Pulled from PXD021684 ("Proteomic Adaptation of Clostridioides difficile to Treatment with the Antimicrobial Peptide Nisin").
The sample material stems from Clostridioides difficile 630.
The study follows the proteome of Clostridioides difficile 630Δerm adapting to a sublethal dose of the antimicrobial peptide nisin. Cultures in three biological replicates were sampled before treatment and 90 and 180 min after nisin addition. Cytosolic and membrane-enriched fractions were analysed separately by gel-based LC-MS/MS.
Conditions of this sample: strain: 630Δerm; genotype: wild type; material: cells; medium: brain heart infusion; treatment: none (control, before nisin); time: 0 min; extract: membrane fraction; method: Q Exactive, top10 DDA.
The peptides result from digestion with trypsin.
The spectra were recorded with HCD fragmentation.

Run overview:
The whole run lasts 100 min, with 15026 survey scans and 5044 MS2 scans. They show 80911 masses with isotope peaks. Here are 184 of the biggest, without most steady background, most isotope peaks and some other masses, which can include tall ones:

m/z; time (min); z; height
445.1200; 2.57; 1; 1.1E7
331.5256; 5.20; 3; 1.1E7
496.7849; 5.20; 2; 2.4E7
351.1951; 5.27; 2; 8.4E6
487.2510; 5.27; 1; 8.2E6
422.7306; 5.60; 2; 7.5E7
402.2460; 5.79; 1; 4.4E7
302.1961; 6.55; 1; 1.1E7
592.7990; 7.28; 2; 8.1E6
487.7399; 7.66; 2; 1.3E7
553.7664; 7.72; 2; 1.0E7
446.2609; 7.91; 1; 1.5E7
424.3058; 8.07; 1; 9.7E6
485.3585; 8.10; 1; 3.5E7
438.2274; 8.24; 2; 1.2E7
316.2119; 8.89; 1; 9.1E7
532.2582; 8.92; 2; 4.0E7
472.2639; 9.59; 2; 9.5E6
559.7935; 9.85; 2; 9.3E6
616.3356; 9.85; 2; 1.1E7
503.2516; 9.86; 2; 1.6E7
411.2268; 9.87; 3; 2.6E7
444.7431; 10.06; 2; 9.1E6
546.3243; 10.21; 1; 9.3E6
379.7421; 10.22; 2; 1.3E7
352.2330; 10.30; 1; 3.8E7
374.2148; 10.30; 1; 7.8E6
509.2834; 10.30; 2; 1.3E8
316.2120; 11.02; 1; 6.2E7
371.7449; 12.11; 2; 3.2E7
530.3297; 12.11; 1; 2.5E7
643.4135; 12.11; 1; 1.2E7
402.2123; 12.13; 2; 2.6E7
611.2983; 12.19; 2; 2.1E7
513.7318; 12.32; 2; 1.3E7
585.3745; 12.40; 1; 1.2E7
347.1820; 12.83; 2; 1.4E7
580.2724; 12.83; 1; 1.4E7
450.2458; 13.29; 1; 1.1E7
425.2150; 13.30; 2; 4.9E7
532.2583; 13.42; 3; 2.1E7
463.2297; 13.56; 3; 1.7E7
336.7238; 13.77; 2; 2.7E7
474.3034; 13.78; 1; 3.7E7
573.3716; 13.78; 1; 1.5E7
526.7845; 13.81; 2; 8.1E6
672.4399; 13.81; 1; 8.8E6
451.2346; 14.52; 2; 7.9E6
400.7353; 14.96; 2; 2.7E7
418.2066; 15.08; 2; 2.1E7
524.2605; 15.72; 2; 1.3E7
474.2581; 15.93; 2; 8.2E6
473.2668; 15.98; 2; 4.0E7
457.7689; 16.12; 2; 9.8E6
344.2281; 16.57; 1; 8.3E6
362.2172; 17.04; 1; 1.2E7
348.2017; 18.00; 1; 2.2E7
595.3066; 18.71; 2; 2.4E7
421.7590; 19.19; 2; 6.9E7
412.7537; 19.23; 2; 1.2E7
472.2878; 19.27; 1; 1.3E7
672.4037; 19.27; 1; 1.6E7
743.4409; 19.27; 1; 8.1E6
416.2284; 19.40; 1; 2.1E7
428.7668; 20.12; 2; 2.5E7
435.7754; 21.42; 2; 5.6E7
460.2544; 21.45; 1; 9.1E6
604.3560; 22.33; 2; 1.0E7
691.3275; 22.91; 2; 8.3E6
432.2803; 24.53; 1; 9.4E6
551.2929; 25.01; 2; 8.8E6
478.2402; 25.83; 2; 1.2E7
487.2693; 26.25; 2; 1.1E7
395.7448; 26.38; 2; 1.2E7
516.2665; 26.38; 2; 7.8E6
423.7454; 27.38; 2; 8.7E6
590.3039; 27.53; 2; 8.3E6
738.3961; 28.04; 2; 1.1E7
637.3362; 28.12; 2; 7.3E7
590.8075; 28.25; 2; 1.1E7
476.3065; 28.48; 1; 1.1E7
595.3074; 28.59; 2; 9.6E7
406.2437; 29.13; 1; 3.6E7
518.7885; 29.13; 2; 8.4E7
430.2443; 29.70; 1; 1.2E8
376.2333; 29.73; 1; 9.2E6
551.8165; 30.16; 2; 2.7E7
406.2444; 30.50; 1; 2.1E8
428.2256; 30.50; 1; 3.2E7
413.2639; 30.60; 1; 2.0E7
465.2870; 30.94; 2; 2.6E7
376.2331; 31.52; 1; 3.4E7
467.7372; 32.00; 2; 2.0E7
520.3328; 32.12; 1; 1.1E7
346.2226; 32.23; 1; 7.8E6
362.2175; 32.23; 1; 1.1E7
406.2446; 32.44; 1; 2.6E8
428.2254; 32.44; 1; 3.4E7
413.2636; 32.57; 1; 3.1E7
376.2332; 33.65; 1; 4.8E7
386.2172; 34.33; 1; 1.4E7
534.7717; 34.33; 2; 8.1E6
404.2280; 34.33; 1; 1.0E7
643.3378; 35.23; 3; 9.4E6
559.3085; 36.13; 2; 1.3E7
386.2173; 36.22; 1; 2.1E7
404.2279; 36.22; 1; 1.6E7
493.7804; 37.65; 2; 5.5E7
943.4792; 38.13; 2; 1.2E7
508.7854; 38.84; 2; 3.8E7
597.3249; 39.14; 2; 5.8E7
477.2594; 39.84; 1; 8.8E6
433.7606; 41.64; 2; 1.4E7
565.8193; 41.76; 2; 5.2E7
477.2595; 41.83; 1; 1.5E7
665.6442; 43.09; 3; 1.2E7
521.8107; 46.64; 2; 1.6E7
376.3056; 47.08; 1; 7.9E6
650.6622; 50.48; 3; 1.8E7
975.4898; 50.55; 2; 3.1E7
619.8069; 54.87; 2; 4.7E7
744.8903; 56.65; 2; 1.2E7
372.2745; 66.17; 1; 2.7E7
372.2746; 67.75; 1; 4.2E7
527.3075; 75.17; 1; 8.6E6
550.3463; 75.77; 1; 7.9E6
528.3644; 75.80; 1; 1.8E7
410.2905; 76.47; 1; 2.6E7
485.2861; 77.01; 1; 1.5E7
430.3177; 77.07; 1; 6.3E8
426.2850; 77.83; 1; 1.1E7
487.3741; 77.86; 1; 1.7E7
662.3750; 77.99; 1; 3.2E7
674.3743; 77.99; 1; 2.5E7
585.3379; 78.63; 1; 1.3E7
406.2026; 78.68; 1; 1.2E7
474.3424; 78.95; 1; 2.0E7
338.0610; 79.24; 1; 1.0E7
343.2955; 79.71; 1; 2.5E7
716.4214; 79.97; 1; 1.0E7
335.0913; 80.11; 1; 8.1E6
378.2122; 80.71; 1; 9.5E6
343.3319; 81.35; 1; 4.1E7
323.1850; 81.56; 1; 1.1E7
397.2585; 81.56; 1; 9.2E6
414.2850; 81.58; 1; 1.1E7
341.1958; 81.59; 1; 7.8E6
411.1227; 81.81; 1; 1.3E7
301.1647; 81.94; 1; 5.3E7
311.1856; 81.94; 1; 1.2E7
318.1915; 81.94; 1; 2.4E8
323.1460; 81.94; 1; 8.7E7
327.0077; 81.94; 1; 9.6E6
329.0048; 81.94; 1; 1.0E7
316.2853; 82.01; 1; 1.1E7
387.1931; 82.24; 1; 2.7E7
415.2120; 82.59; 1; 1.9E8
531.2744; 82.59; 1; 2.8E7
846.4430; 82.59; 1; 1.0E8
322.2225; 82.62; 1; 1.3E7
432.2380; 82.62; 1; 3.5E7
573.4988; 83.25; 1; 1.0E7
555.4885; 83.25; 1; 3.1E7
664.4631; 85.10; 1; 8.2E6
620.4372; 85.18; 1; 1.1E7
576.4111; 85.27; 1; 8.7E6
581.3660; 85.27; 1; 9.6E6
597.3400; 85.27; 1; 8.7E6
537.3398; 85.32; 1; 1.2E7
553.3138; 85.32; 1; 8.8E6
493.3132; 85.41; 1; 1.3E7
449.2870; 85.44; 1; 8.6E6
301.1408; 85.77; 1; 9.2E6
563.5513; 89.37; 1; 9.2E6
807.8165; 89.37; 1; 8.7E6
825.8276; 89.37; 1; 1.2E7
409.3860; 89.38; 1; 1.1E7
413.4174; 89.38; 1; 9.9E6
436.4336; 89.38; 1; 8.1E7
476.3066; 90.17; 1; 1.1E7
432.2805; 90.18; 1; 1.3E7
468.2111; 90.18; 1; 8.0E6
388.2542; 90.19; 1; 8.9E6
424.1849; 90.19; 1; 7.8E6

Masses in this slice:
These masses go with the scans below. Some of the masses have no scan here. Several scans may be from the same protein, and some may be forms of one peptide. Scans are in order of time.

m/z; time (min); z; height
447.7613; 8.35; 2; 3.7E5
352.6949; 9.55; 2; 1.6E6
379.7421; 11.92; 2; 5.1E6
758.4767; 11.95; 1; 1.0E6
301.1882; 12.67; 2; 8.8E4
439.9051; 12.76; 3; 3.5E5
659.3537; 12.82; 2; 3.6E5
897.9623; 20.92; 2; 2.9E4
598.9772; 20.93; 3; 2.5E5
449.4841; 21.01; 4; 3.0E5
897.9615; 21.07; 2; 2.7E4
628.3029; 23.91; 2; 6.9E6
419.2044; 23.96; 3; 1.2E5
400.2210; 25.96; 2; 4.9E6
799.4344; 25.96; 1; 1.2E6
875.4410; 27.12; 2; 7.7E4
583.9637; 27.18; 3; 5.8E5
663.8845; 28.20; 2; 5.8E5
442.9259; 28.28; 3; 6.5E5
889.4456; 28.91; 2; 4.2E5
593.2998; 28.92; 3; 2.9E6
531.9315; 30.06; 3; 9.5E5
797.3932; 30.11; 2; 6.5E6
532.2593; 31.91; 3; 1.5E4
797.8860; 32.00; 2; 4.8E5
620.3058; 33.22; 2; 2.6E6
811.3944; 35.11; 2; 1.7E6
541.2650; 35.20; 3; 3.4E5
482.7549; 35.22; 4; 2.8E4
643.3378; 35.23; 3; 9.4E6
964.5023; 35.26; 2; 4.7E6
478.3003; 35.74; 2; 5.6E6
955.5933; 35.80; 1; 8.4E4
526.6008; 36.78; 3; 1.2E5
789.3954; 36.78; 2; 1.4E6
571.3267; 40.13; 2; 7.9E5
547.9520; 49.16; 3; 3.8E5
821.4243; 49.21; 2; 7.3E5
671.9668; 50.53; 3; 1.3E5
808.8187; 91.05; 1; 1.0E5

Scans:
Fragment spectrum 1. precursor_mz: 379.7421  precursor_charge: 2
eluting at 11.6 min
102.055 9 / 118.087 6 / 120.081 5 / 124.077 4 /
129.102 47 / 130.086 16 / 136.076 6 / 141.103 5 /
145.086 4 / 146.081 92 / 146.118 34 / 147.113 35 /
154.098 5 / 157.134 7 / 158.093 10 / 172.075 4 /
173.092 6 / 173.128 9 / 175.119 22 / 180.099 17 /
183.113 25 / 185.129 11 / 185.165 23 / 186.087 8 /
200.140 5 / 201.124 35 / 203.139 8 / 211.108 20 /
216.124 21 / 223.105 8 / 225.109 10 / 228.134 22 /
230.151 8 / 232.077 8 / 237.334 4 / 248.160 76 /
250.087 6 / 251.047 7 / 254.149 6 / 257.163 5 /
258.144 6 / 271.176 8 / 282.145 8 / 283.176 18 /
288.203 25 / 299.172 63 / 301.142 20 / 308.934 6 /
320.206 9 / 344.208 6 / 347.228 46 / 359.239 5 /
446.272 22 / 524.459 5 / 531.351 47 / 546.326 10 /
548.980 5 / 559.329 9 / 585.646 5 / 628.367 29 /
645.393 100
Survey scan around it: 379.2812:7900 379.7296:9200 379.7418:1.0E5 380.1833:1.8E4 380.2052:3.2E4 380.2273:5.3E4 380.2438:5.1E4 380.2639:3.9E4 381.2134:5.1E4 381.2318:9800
Matched peaks:
m/z 645.393: y6
m/z 248.160: y2
m/z 299.172: b3
m/z 531.351: y5
m/z 129.102: y1-H2O
m/z 347.228: y3
m/z 201.124: internal VT
m/z 147.113: y1
m/z 628.367: y6-NH3
m/z 183.113: internal VT-H2O
m/z 228.134: b2
m/z 211.108: b2-NH3
m/z 130.086: y1-NH3
m/z 185.129: internal AL
m/z 158.093: internal NA-CO
m/z 173.128: internal VT-CO
m/z 230.151: y2-H2O
m/z 186.087: internal NA
m/z 282.145: b3-NH3
m/z 271.176: a3
m/z 157.134: internal AL-CO
m/z 200.140: a2
Matches:
#1 INALVTK (prob. 0.99)
Protein: P-type Ca(2+) transporter (CD630_16370, Q186J2)

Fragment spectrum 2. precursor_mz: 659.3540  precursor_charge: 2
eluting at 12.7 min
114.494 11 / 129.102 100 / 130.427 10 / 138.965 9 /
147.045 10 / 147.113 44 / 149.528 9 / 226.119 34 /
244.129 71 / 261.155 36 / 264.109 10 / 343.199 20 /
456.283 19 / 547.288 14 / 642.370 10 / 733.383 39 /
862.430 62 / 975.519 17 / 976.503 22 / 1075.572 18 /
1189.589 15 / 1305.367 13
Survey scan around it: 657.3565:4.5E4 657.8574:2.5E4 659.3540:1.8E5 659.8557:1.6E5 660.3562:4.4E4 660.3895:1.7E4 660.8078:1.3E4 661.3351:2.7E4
Matched peaks:
m/z 129.102: y1-H2O
m/z 244.129: b2
m/z 862.430: y8
m/z 147.113: y1
m/z 733.383: y7
m/z 261.155: y2
m/z 226.119: b2-H2O
m/z 343.199: b3
m/z 456.283: b4
m/z 975.519: y9
m/z 1189.589: y11
m/z 547.288: y5
Matches:
#1 KDVIESVNTANK (prob. 0.99)
Protein: P-type Ca(2+) transporter (CD630_16370, Q186J2)

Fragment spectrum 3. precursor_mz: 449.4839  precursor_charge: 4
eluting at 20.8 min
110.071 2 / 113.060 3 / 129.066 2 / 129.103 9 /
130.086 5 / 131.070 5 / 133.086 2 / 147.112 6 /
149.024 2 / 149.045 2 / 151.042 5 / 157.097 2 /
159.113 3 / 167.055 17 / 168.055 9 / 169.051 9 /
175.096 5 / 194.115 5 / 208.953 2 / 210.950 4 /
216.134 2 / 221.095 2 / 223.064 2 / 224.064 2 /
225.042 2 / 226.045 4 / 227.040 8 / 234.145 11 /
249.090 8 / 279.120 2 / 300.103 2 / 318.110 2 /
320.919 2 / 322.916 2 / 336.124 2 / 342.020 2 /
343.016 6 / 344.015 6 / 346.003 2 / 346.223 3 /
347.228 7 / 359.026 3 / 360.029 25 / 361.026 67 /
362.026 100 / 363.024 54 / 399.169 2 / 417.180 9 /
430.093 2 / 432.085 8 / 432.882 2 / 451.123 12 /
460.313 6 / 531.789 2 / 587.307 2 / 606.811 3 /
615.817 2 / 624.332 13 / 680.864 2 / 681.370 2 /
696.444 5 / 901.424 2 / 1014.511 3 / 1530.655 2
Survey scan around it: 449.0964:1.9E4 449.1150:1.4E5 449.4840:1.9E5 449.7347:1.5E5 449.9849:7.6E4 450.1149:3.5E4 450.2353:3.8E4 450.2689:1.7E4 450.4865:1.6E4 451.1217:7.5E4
Matched peaks:
m/z 624.332: y11++
m/z 234.145: y2
m/z 129.103: y1-H2O
m/z 417.180: b4-H2O
m/z 249.090: b2
m/z 347.228: y3
m/z 147.112: y1
m/z 460.313: y4
m/z 130.086: y1-NH3
m/z 696.444: y6
m/z 531.789: y9++
m/z 110.071: imm H
m/z 615.817: y11-NH3++
m/z 681.370: y12++ isotope
m/z 587.307: y10-NH3++
m/z 216.134: y2-H2O
m/z 680.864: y12++
m/z 318.110: b3-H2O
m/z 221.095: a2
m/z 336.124: b3
Matches:
#1 M(+15.99)TSVIGQDNHHVLLSK (prob. 0.99)
Protein: P-type Ca(2+) transporter (CD630_16370, Q186J2)

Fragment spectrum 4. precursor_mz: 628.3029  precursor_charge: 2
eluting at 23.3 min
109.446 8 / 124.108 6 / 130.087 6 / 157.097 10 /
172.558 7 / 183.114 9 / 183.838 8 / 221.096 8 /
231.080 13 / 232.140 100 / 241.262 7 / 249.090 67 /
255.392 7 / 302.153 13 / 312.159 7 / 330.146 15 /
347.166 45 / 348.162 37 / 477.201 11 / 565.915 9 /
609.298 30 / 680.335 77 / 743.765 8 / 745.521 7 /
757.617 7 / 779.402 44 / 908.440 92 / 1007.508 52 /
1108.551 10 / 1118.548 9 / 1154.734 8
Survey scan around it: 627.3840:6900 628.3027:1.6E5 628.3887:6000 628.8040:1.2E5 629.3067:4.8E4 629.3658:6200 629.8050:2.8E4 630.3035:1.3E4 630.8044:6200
Matched peaks:
m/z 232.140: y2
m/z 908.440: y8
m/z 680.335: y6
m/z 249.090: b2
m/z 1007.508: y9
m/z 347.166: y3
m/z 779.402: y7
m/z 348.162: b3
m/z 609.298: y5
m/z 330.146: b3-H2O
m/z 231.080: b2-H2O
m/z 477.201: b4
m/z 1108.551: y10
m/z 221.096: a2
Matches:
#1 M(+15.99)TVEVAYVDGR (prob. 0.99)
Protein: P-type Ca(2+) transporter (CD630_16370, Q186J2)

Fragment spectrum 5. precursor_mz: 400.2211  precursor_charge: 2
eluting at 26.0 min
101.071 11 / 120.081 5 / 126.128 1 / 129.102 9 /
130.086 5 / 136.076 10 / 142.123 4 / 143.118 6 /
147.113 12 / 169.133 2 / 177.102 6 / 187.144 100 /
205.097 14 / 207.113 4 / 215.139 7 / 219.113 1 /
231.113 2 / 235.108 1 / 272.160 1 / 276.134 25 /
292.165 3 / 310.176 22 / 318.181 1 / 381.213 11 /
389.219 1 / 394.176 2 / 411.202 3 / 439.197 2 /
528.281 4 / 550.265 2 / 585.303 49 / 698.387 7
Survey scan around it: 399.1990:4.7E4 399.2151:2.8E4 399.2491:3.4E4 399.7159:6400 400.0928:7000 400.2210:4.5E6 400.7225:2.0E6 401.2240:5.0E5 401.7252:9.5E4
Matched peaks:
m/z 187.144: a2
m/z 585.303: y5
m/z 276.134: internal GFA
m/z 310.176: y2
m/z 205.097: internal GF
m/z 147.113: y1
m/z 381.213: y3
m/z 136.076: imm Y
m/z 129.102: y1-H2O
m/z 698.387: y6
m/z 215.139: b2
m/z 177.102: internal GF-CO
m/z 130.086: y1-NH3
m/z 120.081: imm F
m/z 528.281: y4
m/z 207.113: internal AY-CO
m/z 292.165: y2-H2O
m/z 439.197: internal GFAY
m/z 318.181: internal LGF
m/z 389.219: internal LGFA
m/z 219.113: internal FA
m/z 272.160: b3
m/z 235.108: internal AY
Matches:
#1 TLGFAYK (prob. 0.99)
Protein: P-type Ca(2+) transporter (CD630_16370, Q186J2)

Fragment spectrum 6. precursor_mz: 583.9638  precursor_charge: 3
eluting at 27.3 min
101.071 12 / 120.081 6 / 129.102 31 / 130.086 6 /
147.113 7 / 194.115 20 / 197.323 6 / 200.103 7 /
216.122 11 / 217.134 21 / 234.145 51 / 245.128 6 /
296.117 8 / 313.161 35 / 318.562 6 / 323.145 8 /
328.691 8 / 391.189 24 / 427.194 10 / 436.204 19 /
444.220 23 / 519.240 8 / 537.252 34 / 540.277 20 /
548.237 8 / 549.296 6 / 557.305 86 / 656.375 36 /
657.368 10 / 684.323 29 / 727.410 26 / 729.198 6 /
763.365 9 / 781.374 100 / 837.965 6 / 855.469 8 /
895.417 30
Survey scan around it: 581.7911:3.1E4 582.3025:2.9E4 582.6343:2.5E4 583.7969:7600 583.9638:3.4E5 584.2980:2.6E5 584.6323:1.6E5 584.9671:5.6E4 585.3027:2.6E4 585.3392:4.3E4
Matched peaks:
m/z 781.374: y7
m/z 557.305: b5
m/z 234.145: y2
m/z 656.375: b6
m/z 537.252: y5
m/z 129.102: y1-H2O
m/z 895.417: y8
m/z 684.323: y6
m/z 727.410: b7
m/z 391.189: y7++
m/z 444.220: b4
m/z 217.134: internal PF-CO
m/z 540.277: b5-NH3
m/z 436.204: y4
m/z 101.071: imm Q
m/z 427.194: b4-NH3
m/z 763.365: y7-H2O
m/z 548.237: internal PFTSD
m/z 855.469: b8
m/z 519.240: y5-H2O
m/z 328.691: b6++
m/z 200.103: internal AQ
m/z 147.113: y1
m/z 130.086: y1-NH3
m/z 245.128: internal PF
m/z 120.081: imm F
Matches:
#1 KNSNIVAQNPFTSDSK (prob. 0.99)
Protein: P-type Ca(2+) transporter (CD630_16370, Q186J2)

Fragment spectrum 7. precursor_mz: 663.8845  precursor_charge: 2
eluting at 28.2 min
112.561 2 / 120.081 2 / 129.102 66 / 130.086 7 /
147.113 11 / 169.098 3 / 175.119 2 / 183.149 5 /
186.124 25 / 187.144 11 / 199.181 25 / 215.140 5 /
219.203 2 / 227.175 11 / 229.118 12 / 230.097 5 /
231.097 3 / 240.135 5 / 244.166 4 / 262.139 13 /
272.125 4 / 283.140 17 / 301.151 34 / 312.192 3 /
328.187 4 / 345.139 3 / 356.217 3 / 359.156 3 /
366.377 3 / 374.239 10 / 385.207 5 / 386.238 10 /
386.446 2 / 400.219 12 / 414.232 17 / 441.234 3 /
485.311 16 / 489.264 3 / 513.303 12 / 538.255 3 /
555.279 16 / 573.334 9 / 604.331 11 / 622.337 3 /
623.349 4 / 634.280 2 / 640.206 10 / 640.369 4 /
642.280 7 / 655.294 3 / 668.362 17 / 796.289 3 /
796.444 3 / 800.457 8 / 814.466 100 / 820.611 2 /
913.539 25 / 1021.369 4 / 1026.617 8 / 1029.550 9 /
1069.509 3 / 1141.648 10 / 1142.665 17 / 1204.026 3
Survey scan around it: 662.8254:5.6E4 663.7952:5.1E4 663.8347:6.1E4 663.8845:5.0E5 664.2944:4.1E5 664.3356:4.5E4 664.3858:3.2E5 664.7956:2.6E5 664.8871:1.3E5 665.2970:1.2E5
Matched peaks:
m/z 814.466: y7
m/z 129.102: y1-H2O
m/z 301.151: b3
m/z 186.124: b2
m/z 913.539: y8
m/z 283.140: b3-H2O
m/z 668.362: internal PLTENI
m/z 414.232: b4
m/z 485.311: a5
m/z 555.279: internal PLTEN
m/z 513.303: b5
m/z 229.118: internal DI
m/z 604.331: y5
m/z 147.113: y1
m/z 187.144: internal LT-CO
m/z 374.239: y3
m/z 386.238: a4
m/z 1141.648: y10
m/z 1026.617: y9
m/z 130.086: y1-NH3
m/z 215.140: internal LT
m/z 328.187: internal DIV
m/z 345.139: internal TEN
m/z 169.098: b2-NH3
m/z 312.192: internal PLT
m/z 441.234: internal PLTE
m/z 231.097: internal TE
Matches:
#1 GKDIVPLTENIK (prob. 0.99)
Protein: P-type Ca(2+) transporter (CD630_16370, Q186J2)

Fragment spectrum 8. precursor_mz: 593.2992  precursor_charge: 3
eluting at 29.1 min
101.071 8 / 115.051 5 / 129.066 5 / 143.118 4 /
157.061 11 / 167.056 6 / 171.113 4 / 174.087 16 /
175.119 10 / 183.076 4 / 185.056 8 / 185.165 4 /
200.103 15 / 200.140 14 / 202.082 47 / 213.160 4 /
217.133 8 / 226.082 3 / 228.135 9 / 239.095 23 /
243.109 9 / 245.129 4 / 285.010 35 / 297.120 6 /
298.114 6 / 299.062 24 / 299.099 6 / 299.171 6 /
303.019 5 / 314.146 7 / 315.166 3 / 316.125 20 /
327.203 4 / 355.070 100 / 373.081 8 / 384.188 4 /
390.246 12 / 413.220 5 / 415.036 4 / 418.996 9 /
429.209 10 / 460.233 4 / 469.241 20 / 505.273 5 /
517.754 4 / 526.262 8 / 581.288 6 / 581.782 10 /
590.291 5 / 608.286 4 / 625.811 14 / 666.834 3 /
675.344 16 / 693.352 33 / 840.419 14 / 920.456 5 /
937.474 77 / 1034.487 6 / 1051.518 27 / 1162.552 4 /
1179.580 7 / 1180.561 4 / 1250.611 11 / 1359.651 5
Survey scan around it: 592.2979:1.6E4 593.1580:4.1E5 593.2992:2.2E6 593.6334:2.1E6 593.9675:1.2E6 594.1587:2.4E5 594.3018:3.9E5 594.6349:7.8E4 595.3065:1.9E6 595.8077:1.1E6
Matched peaks:
m/z 937.474: y8
m/z 202.082: b2
m/z 693.352: y6
m/z 1051.518: y9
m/z 469.241: y8++
m/z 316.125: b3
m/z 174.087: a2
m/z 675.344: y12++
m/z 200.103: internal AQ
m/z 625.811: y11++
m/z 200.140: internal NI-CO
m/z 840.419: y7
m/z 390.246: y3
m/z 1250.611: y11
m/z 175.119: y1
m/z 429.209: b4
m/z 581.782: y10-NH3++
m/z 243.109: internal QN
m/z 228.135: internal NI
m/z 217.133: internal PF-CO
m/z 185.056: b2-NH3
m/z 526.262: y9++
m/z 101.071: imm Q
m/z 314.146: internal AQN
m/z 1179.580: y10
m/z 299.099: b3-NH3
m/z 581.288: y10-H2O++
m/z 1034.487: y9-NH3
m/z 299.171: internal VAQ
m/z 298.114: b3-H2O
m/z 920.456: b9-H2O
m/z 505.273: y4
m/z 590.291: y10++
m/z 185.165: internal IV-CO
m/z 143.118: internal VA-CO
m/z 327.203: internal NIV
m/z 517.754: y9-NH3++
m/z 171.113: internal VA
m/z 245.129: internal PF
m/z 213.160: internal IV
m/z 1162.552: y10-NH3
m/z 460.233: y8-H2O++
m/z 666.834: y12-NH3++
m/z 315.166: internal SNI
Matches:
#1 NSNIVAQNPFTSDSKR (prob. 0.99)
Protein: P-type Ca(2+) transporter (CD630_16370, Q186J2)

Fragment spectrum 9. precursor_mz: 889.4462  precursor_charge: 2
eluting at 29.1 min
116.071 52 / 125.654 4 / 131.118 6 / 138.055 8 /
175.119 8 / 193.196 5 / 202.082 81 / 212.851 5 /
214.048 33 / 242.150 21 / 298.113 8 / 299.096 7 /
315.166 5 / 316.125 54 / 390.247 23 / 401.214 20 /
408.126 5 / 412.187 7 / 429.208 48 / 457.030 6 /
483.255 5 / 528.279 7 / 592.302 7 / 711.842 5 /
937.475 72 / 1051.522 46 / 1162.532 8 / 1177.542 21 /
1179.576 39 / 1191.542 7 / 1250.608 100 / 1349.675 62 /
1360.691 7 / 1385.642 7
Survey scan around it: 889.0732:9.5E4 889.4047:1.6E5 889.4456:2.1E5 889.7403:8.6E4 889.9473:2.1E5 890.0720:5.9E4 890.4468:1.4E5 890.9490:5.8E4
The same neutral mass as scan 8, at another charge and at about the same time. Recurring here: that scan's b3, b4, y1, y3, y8, y9, y10 and y11.
Matched peaks:
m/z 1250.608: y11
m/z 202.082: b2
m/z 937.475: y8
m/z 1349.675: y12
m/z 316.125: b3
m/z 429.208: b4
m/z 1051.522: y9
m/z 1179.576: y10
m/z 390.247: y3
m/z 401.214: a4
m/z 1162.532: y10-NH3
m/z 175.119: y1
m/z 298.113: b3-H2O
m/z 528.279: b5
m/z 592.302: y5
m/z 412.187: b4-NH3
m/z 299.096: b3-NH3
m/z 315.166: internal SNI
Matches:
#1 NSNIVAQNPFTSDSKR (prob. 0.99)
Protein: P-type Ca(2+) transporter (CD630_16370, Q186J2)

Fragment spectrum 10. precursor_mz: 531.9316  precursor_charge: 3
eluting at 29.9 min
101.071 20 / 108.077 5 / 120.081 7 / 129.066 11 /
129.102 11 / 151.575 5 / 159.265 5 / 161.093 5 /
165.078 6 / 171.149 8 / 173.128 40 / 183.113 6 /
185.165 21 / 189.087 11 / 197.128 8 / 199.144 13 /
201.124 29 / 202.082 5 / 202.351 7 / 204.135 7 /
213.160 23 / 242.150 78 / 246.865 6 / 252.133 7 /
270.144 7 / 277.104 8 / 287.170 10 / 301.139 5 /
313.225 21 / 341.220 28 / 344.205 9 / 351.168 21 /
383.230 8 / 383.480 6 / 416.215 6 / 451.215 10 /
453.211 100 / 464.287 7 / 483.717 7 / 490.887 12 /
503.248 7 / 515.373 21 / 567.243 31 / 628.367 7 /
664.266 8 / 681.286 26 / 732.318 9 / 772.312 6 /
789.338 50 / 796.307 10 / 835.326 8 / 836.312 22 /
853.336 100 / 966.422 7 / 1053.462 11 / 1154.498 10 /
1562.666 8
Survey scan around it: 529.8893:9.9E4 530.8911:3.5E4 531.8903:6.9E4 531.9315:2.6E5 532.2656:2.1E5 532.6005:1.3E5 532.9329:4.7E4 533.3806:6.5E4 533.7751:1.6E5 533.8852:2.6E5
Matched peaks:
m/z 853.336: y8
m/z 242.150: b3
m/z 789.338: y8-CH4SO
m/z 173.128: internal VT-CO
m/z 567.243: y5
m/z 201.124: internal VT
m/z 341.220: b4
m/z 681.286: y6
m/z 213.160: internal LV
m/z 836.312: y8-NH3
m/z 351.168: y3
m/z 185.165: internal LV-CO
m/z 313.225: a4
m/z 101.071: a2
m/z 199.144: internal VV
m/z 1053.462: y10
m/z 129.102: y1-H2O
m/z 129.066: b2
m/z 189.087: internal TS
m/z 287.170: y3-CH4SO
m/z 796.307: y7
m/z 1154.498: y11
m/z 732.318: y7-CH4SO
m/z 835.326: y8-H2O
m/z 171.149: internal VV-CO
m/z 664.266: y6-NH3
m/z 204.135: y2
m/z 483.717: y9++
m/z 628.367: b7
m/z 503.248: y5-CH4SO
m/z 966.422: y9
m/z 183.113: internal VT-H2O
m/z 416.215: y4-CH4SO
m/z 202.082: internal NS
m/z 161.093: internal TS-CO
Matches:
#1 GALVVTSIGDNSEM(+15.99)GK (prob. 0.99)
Protein: P-type Ca(2+) transporter (CD630_16370, Q186J2)

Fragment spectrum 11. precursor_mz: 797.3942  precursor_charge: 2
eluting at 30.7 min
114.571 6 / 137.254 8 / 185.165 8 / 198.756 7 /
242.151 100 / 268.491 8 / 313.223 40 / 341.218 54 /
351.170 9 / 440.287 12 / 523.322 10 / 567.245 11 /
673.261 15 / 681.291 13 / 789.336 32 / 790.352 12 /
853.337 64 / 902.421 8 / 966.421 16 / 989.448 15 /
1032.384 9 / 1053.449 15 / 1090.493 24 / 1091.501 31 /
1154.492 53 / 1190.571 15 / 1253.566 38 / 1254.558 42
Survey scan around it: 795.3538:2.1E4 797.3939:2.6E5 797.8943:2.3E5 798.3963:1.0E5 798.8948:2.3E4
Same neutral mass as scan 10, in a different charge state. Recurring here: scan 10's b4, y3, y5, y6, y8, y9, y10 and y11.
Matched peaks:
m/z 242.151: b3
m/z 853.337: y8
m/z 341.218: b4
m/z 1154.492: y11
m/z 313.223: a4
m/z 1253.566: y12
m/z 789.336: y8-CH4SO
m/z 966.421: y9
m/z 1053.449: y10
m/z 989.448: y10-CH4SO
m/z 681.291: y6
m/z 440.287: b5
m/z 567.245: y5
m/z 523.322: b6-H2O
m/z 351.170: y3
m/z 902.421: y9-CH4SO
Matches:
#1 GALVVTSIGDNSEM(+15.99)GK (prob. 0.99)
Protein: P-type Ca(2+) transporter (CD630_16370, Q186J2)

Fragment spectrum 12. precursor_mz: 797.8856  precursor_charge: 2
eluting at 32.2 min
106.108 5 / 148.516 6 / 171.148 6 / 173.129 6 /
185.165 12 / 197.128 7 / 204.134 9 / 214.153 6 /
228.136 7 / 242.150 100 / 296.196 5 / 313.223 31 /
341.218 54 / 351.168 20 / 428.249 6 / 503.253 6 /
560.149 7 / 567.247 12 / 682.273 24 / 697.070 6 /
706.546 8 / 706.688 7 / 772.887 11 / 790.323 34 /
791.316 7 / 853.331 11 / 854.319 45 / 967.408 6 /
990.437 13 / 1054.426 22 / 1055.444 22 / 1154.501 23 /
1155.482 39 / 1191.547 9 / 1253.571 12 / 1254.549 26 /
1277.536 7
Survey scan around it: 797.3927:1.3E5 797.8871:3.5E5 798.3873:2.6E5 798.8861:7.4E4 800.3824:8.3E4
Against scan 11, the neutral mass is about 0.98 Da heavier. Shared peaks include that scan's b3, b4, y3 and y5. Shifted by that mass: that scan's y6 to 682.273, y8 to 854.319, y9 to 967.408, y10 to 1054.426, y11 to 1155.482.
Matched peaks:
m/z 242.150: b3
m/z 341.218: b4
m/z 854.319: y8
m/z 1155.482: y11
m/z 790.323: y8-CH4SO
m/z 313.223: a4
m/z 1254.549: y12
m/z 682.273: y6
m/z 1054.426: y10
m/z 351.168: y3
m/z 990.437: y10-CH4SO
m/z 567.247: y5
m/z 204.134: y2
m/z 967.408: y9
m/z 214.153: a3
Matches:
#1 GALVVTSIGDN(+0.98)SEM(+15.99)GK (prob. 0.99)
Protein: P-type Ca(2+) transporter (CD630_16370, Q186J2)

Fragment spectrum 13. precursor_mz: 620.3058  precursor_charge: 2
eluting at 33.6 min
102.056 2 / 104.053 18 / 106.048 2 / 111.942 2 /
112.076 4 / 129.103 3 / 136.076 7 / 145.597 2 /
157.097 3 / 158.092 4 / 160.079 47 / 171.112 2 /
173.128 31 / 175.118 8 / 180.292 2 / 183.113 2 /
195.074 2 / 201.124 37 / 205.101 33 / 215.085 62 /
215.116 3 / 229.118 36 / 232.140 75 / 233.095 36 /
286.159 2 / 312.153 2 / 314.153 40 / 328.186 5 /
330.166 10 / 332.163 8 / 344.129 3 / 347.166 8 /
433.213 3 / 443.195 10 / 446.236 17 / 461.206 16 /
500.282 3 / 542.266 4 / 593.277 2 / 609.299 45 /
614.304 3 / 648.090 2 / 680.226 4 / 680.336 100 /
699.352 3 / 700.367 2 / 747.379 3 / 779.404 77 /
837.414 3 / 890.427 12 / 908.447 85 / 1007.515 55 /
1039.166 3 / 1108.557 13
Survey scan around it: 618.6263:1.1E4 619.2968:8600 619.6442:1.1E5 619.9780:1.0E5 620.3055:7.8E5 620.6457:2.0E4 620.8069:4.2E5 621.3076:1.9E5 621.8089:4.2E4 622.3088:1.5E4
Compared with scan 4, this peptide measures about 15.99 Da lighter. Shared peaks include that scan's y2, y3, y5, y6, y7, y8, y9 and y10. Shifted by that mass: scan 4's b2 to 233.095, b3 to 332.163, b4 to 461.206.
Matched peaks:
m/z 680.336: y6
m/z 908.447: y8
m/z 779.404: y7
m/z 232.140: y2
m/z 215.085: b2-H2O
m/z 1007.515: y9
m/z 609.299: y5
m/z 314.153: b3-H2O
m/z 201.124: internal TV
m/z 233.095: b2
m/z 229.118: internal VE
m/z 205.101: a2
m/z 173.128: internal TV-CO
m/z 104.053: imm M
m/z 446.236: y4
m/z 461.206: b4
m/z 1108.557: y10
m/z 443.195: b4-H2O
m/z 330.166: internal TVE
m/z 347.166: y3
m/z 175.118: y1
m/z 332.163: b3
m/z 136.076: imm Y
m/z 328.186: internal VEV
m/z 158.092: y1-NH3
m/z 542.266: b5-H2O
m/z 433.213: a4
m/z 215.116: y2-NH3
m/z 171.112: internal VA
m/z 183.113: internal TV-H2O
m/z 102.056: imm E
m/z 312.153: internal TVE-H2O
Matches:
#1 MTVEVAYVDGR (prob. 0.99)
Protein: P-type Ca(2+) transporter (CD630_16370, Q186J2)

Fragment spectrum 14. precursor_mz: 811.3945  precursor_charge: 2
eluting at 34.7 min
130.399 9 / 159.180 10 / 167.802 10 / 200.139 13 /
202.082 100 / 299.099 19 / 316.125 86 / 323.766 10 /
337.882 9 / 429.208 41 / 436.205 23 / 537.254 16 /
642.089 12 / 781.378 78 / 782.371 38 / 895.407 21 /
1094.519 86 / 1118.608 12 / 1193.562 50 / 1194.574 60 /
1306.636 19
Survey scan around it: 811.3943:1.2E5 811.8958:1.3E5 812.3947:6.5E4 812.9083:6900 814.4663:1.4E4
Compared with scan 6, this peptide measures about 128.10 Da lighter. Recurring here: that scan's y4, y5, y7 and y8. Moved by the same mass: that scan's b4 to 316.125 (b3 here), b5 to 429.208 (b4 here).
Matched peaks:
m/z 202.082: b2
m/z 1094.519: y10
m/z 316.125: b3
m/z 781.378: y7
m/z 1194.574: y11 isotope
m/z 1193.562: y11
m/z 429.208: b4
m/z 436.205: y4
m/z 895.407: y8
m/z 299.099: b3-NH3
m/z 537.254: y5
Matches:
#1 NSNIVAQNPFTSDSK (prob. 0.99)
Protein: P-type Ca(2+) transporter (CD630_16370, Q186J2)

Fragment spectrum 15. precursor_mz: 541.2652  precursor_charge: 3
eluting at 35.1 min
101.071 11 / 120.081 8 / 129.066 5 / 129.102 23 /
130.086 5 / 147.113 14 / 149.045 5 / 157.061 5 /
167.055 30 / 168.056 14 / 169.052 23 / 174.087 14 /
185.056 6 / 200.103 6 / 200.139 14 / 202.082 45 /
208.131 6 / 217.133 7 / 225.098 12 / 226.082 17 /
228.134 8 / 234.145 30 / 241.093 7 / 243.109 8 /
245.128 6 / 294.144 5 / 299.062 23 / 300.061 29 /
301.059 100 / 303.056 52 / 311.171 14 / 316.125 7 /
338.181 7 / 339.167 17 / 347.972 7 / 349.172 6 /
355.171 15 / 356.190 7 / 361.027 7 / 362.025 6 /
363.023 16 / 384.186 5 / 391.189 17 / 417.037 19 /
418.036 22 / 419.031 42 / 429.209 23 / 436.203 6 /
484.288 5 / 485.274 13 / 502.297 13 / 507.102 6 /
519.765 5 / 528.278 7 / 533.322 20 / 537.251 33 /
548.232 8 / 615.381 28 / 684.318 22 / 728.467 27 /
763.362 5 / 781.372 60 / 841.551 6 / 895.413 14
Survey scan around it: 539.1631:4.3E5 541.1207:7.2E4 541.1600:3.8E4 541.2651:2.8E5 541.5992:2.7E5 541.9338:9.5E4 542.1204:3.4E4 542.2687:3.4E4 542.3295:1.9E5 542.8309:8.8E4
The same neutral mass as scan 14, at another charge and at about the same time. The peaks in common include scan 14's b2, b3, b4, y4, y5, y7 and y8.
Matched peaks:
m/z 781.372: y7
m/z 202.082: b2
m/z 537.251: y5
m/z 234.145: y2
m/z 429.209: b4
m/z 129.102: y1-H2O
m/z 684.318: y6
m/z 391.189: y7++
m/z 174.087: a2
m/z 147.113: y1
m/z 895.413: y8
m/z 101.071: imm Q
m/z 548.232: internal PFTSD
m/z 120.081: imm F
m/z 316.125: b3
m/z 528.278: b5
m/z 185.056: b2-NH3
m/z 436.203: y4
m/z 349.172: y3
m/z 763.362: y7-H2O
m/z 130.086: y1-NH3
Matches:
#1 NSNIVAQNPFTSDSK (prob. 0.99)
Protein: P-type Ca(2+) transporter (CD630_16370, Q186J2)

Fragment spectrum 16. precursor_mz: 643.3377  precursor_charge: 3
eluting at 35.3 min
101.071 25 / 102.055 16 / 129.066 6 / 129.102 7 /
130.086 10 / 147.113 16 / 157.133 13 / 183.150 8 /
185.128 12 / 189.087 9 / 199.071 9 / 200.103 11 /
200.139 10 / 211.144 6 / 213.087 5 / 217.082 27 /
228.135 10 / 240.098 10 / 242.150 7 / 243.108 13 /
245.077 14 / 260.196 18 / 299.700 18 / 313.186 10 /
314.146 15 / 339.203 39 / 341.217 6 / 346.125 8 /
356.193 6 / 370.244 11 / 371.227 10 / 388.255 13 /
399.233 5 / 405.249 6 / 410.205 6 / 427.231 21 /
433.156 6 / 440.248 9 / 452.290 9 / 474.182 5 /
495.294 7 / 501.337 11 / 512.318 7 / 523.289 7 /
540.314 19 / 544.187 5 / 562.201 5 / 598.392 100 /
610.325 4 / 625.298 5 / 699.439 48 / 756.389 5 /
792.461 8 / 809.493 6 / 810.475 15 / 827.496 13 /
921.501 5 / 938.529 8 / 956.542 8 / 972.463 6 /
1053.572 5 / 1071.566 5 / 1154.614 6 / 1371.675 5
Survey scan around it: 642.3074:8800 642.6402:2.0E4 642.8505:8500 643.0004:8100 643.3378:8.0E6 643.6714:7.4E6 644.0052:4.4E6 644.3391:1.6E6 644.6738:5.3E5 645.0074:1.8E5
Matched peaks:
m/z 598.392: y5
m/z 699.439: y6
m/z 339.203: internal PLQ
m/z 217.082: internal SE
m/z 101.071: imm Q
m/z 427.231: b4
m/z 540.314: b5
m/z 299.700: y5++
m/z 260.196: y2
m/z 147.113: y1
m/z 102.055: imm E
m/z 810.475: y7-NH3
m/z 314.146: internal AQN
m/z 245.077: internal DE
m/z 827.496: y7
m/z 157.133: a2
m/z 243.108: internal QN
m/z 388.255: y3
m/z 185.128: b2
m/z 501.337: y4
m/z 370.244: y3-H2O
m/z 200.103: internal AQ
m/z 313.186: b3
m/z 371.227: y3-NH3
m/z 228.135: internal NL
m/z 130.086: y1-NH3
m/z 200.139: internal NL-CO
m/z 189.087: internal SE-CO
m/z 440.248: internal QTPL
m/z 452.290: internal PLQI
m/z 199.071: internal SE-H2O
m/z 346.125: internal ETD
m/z 183.150: internal PL-CO
m/z 956.542: y8
m/z 938.529: y8-H2O
m/z 512.318: a5
m/z 129.102: y1-H2O
m/z 523.289: b5-NH3
m/z 242.150: internal LQ
m/z 356.193: internal QNL
m/z 341.217: y6-H2O++
m/z 972.463: b9
m/z 405.249: y7-H2O++
m/z 211.144: internal PL
m/z 410.205: b4-NH3
m/z 1154.614: y10-H2O
m/z 433.156: internal SETD
m/z 809.493: y7-H2O
m/z 1071.566: y9
m/z 399.233: a4
m/z 756.389: b7
m/z 1371.675: y12-NH3
m/z 474.182: internal TDEQ
m/z 610.325: b6-NH3
Matches:
#1 IAQNLSETDEQTPLQIK (prob. 0.99)
Protein: P-type Ca(2+) transporter (CD630_16370, Q186J2)

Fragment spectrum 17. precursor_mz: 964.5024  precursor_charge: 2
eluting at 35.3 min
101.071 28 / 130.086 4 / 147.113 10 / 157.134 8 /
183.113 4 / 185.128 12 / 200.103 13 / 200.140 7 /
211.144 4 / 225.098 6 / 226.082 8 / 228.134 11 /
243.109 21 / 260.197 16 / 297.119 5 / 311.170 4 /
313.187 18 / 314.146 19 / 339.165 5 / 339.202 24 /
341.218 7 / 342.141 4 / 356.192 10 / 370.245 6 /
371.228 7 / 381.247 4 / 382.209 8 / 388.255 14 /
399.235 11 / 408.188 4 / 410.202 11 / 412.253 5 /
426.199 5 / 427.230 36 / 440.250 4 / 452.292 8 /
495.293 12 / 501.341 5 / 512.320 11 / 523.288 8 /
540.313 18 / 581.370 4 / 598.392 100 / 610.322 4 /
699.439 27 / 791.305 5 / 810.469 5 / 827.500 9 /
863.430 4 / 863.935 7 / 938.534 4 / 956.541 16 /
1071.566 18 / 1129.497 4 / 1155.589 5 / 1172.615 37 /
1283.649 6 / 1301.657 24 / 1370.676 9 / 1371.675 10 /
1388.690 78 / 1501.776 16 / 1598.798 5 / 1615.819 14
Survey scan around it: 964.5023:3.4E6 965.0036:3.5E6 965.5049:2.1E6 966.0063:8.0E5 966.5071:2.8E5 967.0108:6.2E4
Same neutral mass as scan 16, at another charge and at about the same time. Recurring here: scan 16's y2, y3, y4, y5, y6, y7, y8 and y9.
Matched peaks:
m/z 598.392: y5
m/z 1388.690: y12
m/z 1172.615: y10
m/z 427.230: b4
m/z 101.071: imm Q
m/z 699.439: y6
m/z 1301.657: y11
m/z 339.202: internal PLQ
m/z 243.109: internal QN
m/z 314.146: internal AQN
m/z 1071.566: y9
m/z 313.187: b3
m/z 540.313: b5
m/z 1501.776: y13
m/z 956.541: y8
m/z 260.197: y2
m/z 1615.819: y14
m/z 388.255: y3
m/z 200.103: internal AQ
m/z 185.128: b2
m/z 512.320: a5
m/z 228.134: internal NL
m/z 399.235: a4
m/z 410.202: b4-NH3
m/z 147.113: y1
m/z 1371.675: y12-NH3
m/z 356.192: internal QNL
m/z 1370.676: y12-H2O
m/z 827.500: y7
m/z 523.288: b5-NH3
m/z 157.134: a2
m/z 371.228: y3-NH3
m/z 863.935: y15-NH3++
m/z 200.140: internal NL-CO
m/z 370.245: y3-H2O
m/z 1283.649: y11-H2O
m/z 810.469: y7-NH3
m/z 501.341: y4
m/z 1598.798: y14-NH3
m/z 1155.589: y10-NH3
m/z 938.534: y8-H2O
m/z 863.430: y15-H2O++
m/z 211.144: internal PL
m/z 440.250: internal QTPL
m/z 610.322: b6-NH3
m/z 130.086: y1-NH3
m/z 581.370: y5-NH3
Matches:
#1 IAQNLSETDEQTPLQIK (prob. 0.99)
Protein: P-type Ca(2+) transporter (CD630_16370, Q186J2)

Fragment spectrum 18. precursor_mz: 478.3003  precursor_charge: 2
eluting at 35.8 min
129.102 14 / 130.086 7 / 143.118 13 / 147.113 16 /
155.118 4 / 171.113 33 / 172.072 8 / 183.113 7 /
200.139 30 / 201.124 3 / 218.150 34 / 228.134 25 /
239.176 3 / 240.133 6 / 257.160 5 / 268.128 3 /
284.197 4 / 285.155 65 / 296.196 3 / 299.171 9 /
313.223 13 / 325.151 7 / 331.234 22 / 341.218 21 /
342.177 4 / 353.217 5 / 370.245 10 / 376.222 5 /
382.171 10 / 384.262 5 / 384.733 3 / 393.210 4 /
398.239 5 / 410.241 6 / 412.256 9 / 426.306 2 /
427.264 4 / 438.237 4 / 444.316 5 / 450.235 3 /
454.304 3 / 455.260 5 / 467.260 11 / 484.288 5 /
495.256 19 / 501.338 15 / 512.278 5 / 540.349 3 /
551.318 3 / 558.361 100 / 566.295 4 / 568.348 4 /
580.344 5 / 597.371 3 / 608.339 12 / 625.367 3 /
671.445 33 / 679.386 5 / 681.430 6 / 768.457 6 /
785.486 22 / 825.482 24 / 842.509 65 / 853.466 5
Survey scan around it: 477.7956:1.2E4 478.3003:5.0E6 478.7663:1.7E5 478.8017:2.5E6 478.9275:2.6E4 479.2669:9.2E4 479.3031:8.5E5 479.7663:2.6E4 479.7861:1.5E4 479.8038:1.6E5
Matched peaks:
m/z 558.361: y6
m/z 842.509: y9
m/z 285.155: b3
m/z 218.150: y2
m/z 171.113: b2
m/z 671.445: y7
m/z 200.139: y2-H2O
m/z 228.134: internal NL
m/z 825.482: y9-NH3
m/z 785.486: y8
m/z 331.234: y3
m/z 341.218: internal LGGL
m/z 495.256: b6-NH3
m/z 147.113: y1
m/z 501.338: y5
m/z 129.102: y1-H2O
m/z 313.223: y3-H2O
m/z 143.118: a2
m/z 608.339: b7-NH3
m/z 370.245: a4
m/z 172.072: internal GN
m/z 130.086: y1-NH3
m/z 768.457: y8-NH3
m/z 455.260: b5
m/z 398.239: b4
m/z 257.160: a3
m/z 484.288: a6
m/z 444.316: y4
m/z 512.278: b6
m/z 438.237: b5-NH3
m/z 342.177: internal GNLG
m/z 427.264: a5
m/z 284.197: internal GLI
m/z 625.367: b7
m/z 597.371: a7
m/z 268.128: b3-NH3
m/z 384.733: y8-NH3++
m/z 201.124: y2-NH3
m/z 426.306: y4-H2O
Matches:
#1 LGNLGGLIAK (prob. 0.99)
Protein: P-type Ca(2+) transporter (CD630_16370, Q186J2)

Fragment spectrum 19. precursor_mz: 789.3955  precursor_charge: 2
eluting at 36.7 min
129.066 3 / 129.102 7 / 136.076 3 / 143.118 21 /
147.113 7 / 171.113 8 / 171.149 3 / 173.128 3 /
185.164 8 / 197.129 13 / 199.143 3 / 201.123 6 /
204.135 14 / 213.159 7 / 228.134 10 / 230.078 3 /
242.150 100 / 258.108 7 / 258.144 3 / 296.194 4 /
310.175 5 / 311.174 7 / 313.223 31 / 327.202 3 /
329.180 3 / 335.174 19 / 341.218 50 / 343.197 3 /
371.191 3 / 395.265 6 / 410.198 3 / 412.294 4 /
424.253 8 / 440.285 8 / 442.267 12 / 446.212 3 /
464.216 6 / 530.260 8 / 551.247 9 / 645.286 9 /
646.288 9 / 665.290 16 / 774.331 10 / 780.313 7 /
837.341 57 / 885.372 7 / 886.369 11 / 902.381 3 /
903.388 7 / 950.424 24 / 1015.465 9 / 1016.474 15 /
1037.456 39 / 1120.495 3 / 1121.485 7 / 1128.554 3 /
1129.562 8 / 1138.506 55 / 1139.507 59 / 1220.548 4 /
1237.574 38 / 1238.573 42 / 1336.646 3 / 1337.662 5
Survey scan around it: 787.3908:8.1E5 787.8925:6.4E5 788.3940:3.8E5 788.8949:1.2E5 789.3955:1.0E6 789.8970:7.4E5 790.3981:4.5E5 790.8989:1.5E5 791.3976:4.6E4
Against scan 10, the neutral mass is about 16.00 Da lighter. Shared peaks include that scan's b2, b3, b4 and y2. Shifted by that mass: that scan's y3 to 335.174, y5 to 551.247, y6 to 665.290, y7 to 780.313, y8 to 837.341.
Matched peaks:
m/z 242.150: b3
m/z 1139.507: y11 isotope
m/z 837.341: y8
m/z 1138.506: y11
m/z 341.218: b4
m/z 1238.573: y12 isotope
m/z 1037.456: y10
m/z 1237.574: y12
m/z 313.223: a4
m/z 950.424: y9
m/z 143.118: internal IG-CO
m/z 335.174: y3
m/z 665.290: y6
m/z 204.135: y2
m/z 551.247: y5
m/z 185.164: internal LV-CO
m/z 171.113: internal IG
m/z 440.285: b5
m/z 129.102: y1-H2O
m/z 147.113: y1
m/z 780.313: y7
m/z 1121.485: y11-NH3
m/z 213.159: internal LV
m/z 201.123: internal VT
m/z 464.216: y4
m/z 412.294: a5
m/z 1220.548: y12-NH3
m/z 199.143: internal VV
m/z 258.144: internal SIG
m/z 1120.495: y11-H2O
m/z 230.078: internal DN
m/z 173.128: internal VT-CO
m/z 446.212: y4-H2O
m/z 1336.646: y13
m/z 129.066: b2
m/z 171.149: internal VV-CO
Matches:
#1 GALVVTSIGDNSEMGK (prob. 0.99)
Protein: P-type Ca(2+) transporter (CD630_16370, Q186J2)

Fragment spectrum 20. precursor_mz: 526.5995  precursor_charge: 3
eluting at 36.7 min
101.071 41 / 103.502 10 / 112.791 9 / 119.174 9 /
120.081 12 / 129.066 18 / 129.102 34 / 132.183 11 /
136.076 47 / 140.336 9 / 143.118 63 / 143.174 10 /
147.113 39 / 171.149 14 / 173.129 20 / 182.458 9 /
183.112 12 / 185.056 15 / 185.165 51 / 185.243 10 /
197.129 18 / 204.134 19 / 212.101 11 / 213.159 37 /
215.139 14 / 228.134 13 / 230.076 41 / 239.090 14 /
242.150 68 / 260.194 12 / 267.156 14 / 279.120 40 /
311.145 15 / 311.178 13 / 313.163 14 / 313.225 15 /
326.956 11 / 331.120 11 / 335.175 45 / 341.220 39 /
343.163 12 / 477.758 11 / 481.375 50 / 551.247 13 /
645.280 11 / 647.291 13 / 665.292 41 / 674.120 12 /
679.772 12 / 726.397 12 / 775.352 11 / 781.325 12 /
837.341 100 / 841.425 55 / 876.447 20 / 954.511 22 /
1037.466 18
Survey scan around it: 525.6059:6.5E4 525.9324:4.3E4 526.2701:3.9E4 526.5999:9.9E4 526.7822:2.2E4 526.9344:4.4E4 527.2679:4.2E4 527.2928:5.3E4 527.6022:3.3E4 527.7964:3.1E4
Same neutral mass as scan 19, at another charge and at about the same time. The peaks in common include scan 19's b4, y1, y2, y3, y5, y6, y8 and y10.
Matched peaks:
m/z 837.341: y8
m/z 242.150: b3
m/z 335.175: y3
m/z 665.292: y6
m/z 101.071: a2
m/z 147.113: y1
m/z 341.220: b4
m/z 129.102: y1-H2O
m/z 204.134: y2
m/z 129.066: b2
m/z 1037.466: y10
m/z 313.225: a4
m/z 551.247: y5
Matches:
#1 GALVVTSIGDNSEMGK (prob. 0.99)
Protein: P-type Ca(2+) transporter (CD630_16370, Q186J2)

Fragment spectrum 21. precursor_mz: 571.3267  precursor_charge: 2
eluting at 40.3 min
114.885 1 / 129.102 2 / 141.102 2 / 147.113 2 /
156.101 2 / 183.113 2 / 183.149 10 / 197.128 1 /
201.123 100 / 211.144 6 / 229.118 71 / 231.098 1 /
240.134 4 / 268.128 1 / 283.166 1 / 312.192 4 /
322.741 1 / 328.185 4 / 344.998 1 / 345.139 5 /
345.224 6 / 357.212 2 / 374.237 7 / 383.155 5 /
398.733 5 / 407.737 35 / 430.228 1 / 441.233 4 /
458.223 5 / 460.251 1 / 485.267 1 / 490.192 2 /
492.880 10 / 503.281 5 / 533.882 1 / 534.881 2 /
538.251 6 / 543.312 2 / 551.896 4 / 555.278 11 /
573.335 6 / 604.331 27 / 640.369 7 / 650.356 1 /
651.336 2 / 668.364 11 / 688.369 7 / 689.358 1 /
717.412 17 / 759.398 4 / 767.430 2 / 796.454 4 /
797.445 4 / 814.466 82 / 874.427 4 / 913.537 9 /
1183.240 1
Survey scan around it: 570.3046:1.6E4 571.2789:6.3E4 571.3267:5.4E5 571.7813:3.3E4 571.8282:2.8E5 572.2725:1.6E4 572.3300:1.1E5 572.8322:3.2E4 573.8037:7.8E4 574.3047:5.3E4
Compared with scan 7, this peptide measures about 185.12 Da lighter. Recurring here: that scan's y1, y3, y5, y7 and y8. Shifted by that mass: scan 7's b4 to 229.118 (b2 here), b5 to 328.185 (b3 here).
Matched peaks:
m/z 201.123: a2
m/z 814.466: y7
m/z 229.118: b2
m/z 407.737: y7++
m/z 604.331: y5
m/z 717.412: y6
m/z 668.364: internal PLTENI
m/z 555.278: internal PLTEN
m/z 183.149: internal PL-CO
m/z 913.537: y8
m/z 374.237: y3
m/z 211.144: internal PL
m/z 503.281: y4
m/z 398.733: y7-H2O++
m/z 458.223: internal LTEN
m/z 345.139: internal TEN
m/z 328.185: b3
m/z 796.454: y7-H2O
m/z 797.445: y7-NH3
m/z 441.233: internal PLTE
m/z 312.192: internal PLT
m/z 147.113: y1
m/z 129.102: y1-H2O
m/z 357.212: y3-NH3
m/z 197.128: internal VP
m/z 485.267: y4-H2O
m/z 231.098: internal TE
Matches:
#1 DIVPLTENIK (prob. 0.99)
Protein: P-type Ca(2+) transporter (CD630_16370, Q186J2)

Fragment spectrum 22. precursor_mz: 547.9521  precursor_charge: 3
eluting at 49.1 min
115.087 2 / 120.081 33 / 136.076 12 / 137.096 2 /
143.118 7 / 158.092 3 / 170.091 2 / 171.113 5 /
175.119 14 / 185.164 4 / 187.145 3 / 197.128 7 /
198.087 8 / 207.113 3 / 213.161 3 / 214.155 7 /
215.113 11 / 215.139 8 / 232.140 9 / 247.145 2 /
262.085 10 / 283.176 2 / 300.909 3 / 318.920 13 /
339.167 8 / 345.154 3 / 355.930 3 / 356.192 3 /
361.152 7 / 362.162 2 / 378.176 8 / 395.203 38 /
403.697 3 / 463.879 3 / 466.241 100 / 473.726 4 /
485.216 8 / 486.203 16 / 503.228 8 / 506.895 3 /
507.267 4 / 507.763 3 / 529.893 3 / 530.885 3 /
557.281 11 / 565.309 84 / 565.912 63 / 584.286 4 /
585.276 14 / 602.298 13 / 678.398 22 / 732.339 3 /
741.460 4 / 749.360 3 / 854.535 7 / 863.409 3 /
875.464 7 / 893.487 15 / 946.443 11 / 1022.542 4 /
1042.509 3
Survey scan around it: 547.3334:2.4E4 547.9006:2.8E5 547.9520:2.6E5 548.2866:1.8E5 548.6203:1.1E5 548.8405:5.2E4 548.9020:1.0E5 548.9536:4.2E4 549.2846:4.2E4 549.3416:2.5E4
Matched peaks:
m/z 466.241: y4
m/z 565.309: y5
m/z 395.203: y3
m/z 120.081: imm F
m/z 678.398: y6
m/z 486.203: b4-NH3
m/z 893.487: y9
m/z 585.276: b5-NH3
m/z 175.119: y1
m/z 602.298: b5
m/z 136.076: imm Y
m/z 215.113: y2-NH3
m/z 946.443: b9-H2O
m/z 262.085: internal NM(+15.99)
m/z 232.140: y2
m/z 503.228: b4
m/z 485.216: b4-H2O
m/z 339.167: b3-NH3
m/z 378.176: y3-NH3
m/z 215.139: internal TL
m/z 143.118: internal VA-CO
m/z 214.155: a2
m/z 361.152: internal NM(+15.99)V
m/z 875.464: y9-H2O
m/z 197.128: internal TL-H2O
m/z 171.113: internal VA
m/z 1022.542: y10-H2O
m/z 584.286: b5-H2O
m/z 185.164: internal LV-CO
m/z 863.409: b8
m/z 213.161: internal LV
m/z 749.360: b6
m/z 732.339: b6-NH3
m/z 356.192: b3
m/z 187.145: internal TL-CO
m/z 158.092: y1-NH3
m/z 247.145: internal VF
Matches:
#1 QINM(+15.99)VFGGTLVAYGR (prob. 0.99)
Protein: P-type Ca(2+) transporter (CD630_16370, Q186J2)

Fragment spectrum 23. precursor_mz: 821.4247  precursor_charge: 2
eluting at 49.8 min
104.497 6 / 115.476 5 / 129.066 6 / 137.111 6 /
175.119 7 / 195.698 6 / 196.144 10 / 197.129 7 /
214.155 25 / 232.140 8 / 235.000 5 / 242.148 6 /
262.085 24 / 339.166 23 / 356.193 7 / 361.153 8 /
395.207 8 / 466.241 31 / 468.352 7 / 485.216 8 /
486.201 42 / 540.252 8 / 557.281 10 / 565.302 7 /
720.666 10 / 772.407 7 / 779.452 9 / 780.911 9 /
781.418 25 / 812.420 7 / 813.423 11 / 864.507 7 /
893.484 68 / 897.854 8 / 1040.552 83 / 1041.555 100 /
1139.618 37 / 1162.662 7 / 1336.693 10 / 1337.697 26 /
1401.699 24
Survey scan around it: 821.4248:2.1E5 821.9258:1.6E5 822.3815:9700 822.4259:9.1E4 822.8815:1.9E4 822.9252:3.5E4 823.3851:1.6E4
The same neutral mass as scan 22, in a different charge state. Recurring here: scan 22's b3, y1, y2, y3, y4, y5 and y9.
Matched peaks:
m/z 1041.555: y10 isotope
m/z 1040.552: y10
m/z 893.484: y9
m/z 486.201: b4-NH3
m/z 1139.618: y11
m/z 466.241: y4
m/z 214.155: a2
m/z 262.085: internal NM(+15.99)
m/z 339.166: b3-NH3
m/z 1336.693: y13-CH4SO
m/z 779.452: y7
m/z 485.216: b4-H2O
m/z 361.153: internal NM(+15.99)V
m/z 232.140: y2
m/z 395.207: y3
m/z 356.193: b3
m/z 812.420: p-H2O++
m/z 565.302: y5
m/z 175.119: y1
m/z 242.148: b2
Matches:
#1 QINM(+15.99)VFGGTLVAYGR (prob. 0.99)
Protein: P-type Ca(2+) transporter (CD630_16370, Q186J2)

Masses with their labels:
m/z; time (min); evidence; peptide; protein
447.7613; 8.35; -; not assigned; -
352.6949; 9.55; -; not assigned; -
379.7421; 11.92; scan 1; INALVTK; P-type Ca(2+) transporter (Q186J2)
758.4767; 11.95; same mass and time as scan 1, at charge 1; INALVTK; P-type Ca(2+) transporter (Q186J2)
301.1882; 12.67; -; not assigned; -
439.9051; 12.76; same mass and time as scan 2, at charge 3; KDVIESVNTANK; P-type Ca(2+) transporter (Q186J2)
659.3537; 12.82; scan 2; KDVIESVNTANK; P-type Ca(2+) transporter (Q186J2)
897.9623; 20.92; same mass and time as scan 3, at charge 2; M(+15.99)TSVIGQDNHHVLLSK; P-type Ca(2+) transporter (Q186J2)
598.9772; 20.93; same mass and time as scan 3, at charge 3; M(+15.99)TSVIGQDNHHVLLSK; P-type Ca(2+) transporter (Q186J2)
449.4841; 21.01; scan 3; M(+15.99)TSVIGQDNHHVLLSK; P-type Ca(2+) transporter (Q186J2)
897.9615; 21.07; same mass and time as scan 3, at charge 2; M(+15.99)TSVIGQDNHHVLLSK; P-type Ca(2+) transporter (Q186J2)
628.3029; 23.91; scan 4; M(+15.99)TVEVAYVDGR; P-type Ca(2+) transporter (Q186J2)
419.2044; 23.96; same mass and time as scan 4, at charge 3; M(+15.99)TVEVAYVDGR; P-type Ca(2+) transporter (Q186J2)
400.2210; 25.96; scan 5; TLGFAYK; P-type Ca(2+) transporter (Q186J2)
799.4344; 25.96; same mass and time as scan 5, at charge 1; TLGFAYK; P-type Ca(2+) transporter (Q186J2)
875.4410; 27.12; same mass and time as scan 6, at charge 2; KNSNIVAQNPFTSDSK; P-type Ca(2+) transporter (Q186J2)
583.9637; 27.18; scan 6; KNSNIVAQNPFTSDSK; P-type Ca(2+) transporter (Q186J2)
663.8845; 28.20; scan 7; GKDIVPLTENIK; P-type Ca(2+) transporter (Q186J2)
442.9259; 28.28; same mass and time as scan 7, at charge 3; GKDIVPLTENIK; P-type Ca(2+) transporter (Q186J2)
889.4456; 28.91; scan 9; NSNIVAQNPFTSDSKR; P-type Ca(2+) transporter (Q186J2)
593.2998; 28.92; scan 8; NSNIVAQNPFTSDSKR; P-type Ca(2+) transporter (Q186J2)
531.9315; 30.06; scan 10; GALVVTSIGDNSEM(+15.99)GK; P-type Ca(2+) transporter (Q186J2)
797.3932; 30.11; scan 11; GALVVTSIGDNSEM(+15.99)GK; P-type Ca(2+) transporter (Q186J2)
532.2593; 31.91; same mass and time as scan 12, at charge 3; GALVVTSIGDN(+0.98)SEM(+15.99)GK; P-type Ca(2+) transporter (Q186J2)
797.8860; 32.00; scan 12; GALVVTSIGDN(+0.98)SEM(+15.99)GK; P-type Ca(2+) transporter (Q186J2)
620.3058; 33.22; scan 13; MTVEVAYVDGR; P-type Ca(2+) transporter (Q186J2)
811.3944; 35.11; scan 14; NSNIVAQNPFTSDSK; P-type Ca(2+) transporter (Q186J2)
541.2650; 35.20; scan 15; NSNIVAQNPFTSDSK; P-type Ca(2+) transporter (Q186J2)
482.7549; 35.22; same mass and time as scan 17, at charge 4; IAQNLSETDEQTPLQIK; P-type Ca(2+) transporter (Q186J2)
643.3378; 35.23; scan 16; IAQNLSETDEQTPLQIK; P-type Ca(2+) transporter (Q186J2)
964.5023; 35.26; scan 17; IAQNLSETDEQTPLQIK; P-type Ca(2+) transporter (Q186J2)
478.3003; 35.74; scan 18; LGNLGGLIAK; P-type Ca(2+) transporter (Q186J2)
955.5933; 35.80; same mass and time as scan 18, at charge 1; LGNLGGLIAK; P-type Ca(2+) transporter (Q186J2)
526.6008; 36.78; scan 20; GALVVTSIGDNSEMGK; P-type Ca(2+) transporter (Q186J2)
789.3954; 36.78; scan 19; GALVVTSIGDNSEMGK; P-type Ca(2+) transporter (Q186J2)
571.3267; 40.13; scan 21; DIVPLTENIK; P-type Ca(2+) transporter (Q186J2)
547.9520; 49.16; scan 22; QINM(+15.99)VFGGTLVAYGR; P-type Ca(2+) transporter (Q186J2)
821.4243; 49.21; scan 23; QINM(+15.99)VFGGTLVAYGR; P-type Ca(2+) transporter (Q186J2)
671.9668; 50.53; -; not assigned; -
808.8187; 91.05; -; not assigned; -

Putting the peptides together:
- Scans 1, 2, 3, 4, 5, 6, 7, 8, 9, 10, 11, 12, 13, 14, 15, 16, 17, 18, 19, 20, 21, 22 and 23: 14 peptides of P-type Ca(2+) transporter (CD630_16370, Q186J2). These scans cover residues 208-265, 342-348, 374-384, 441-473, 489-500, 517-523 and 564-575 of its 919 residues.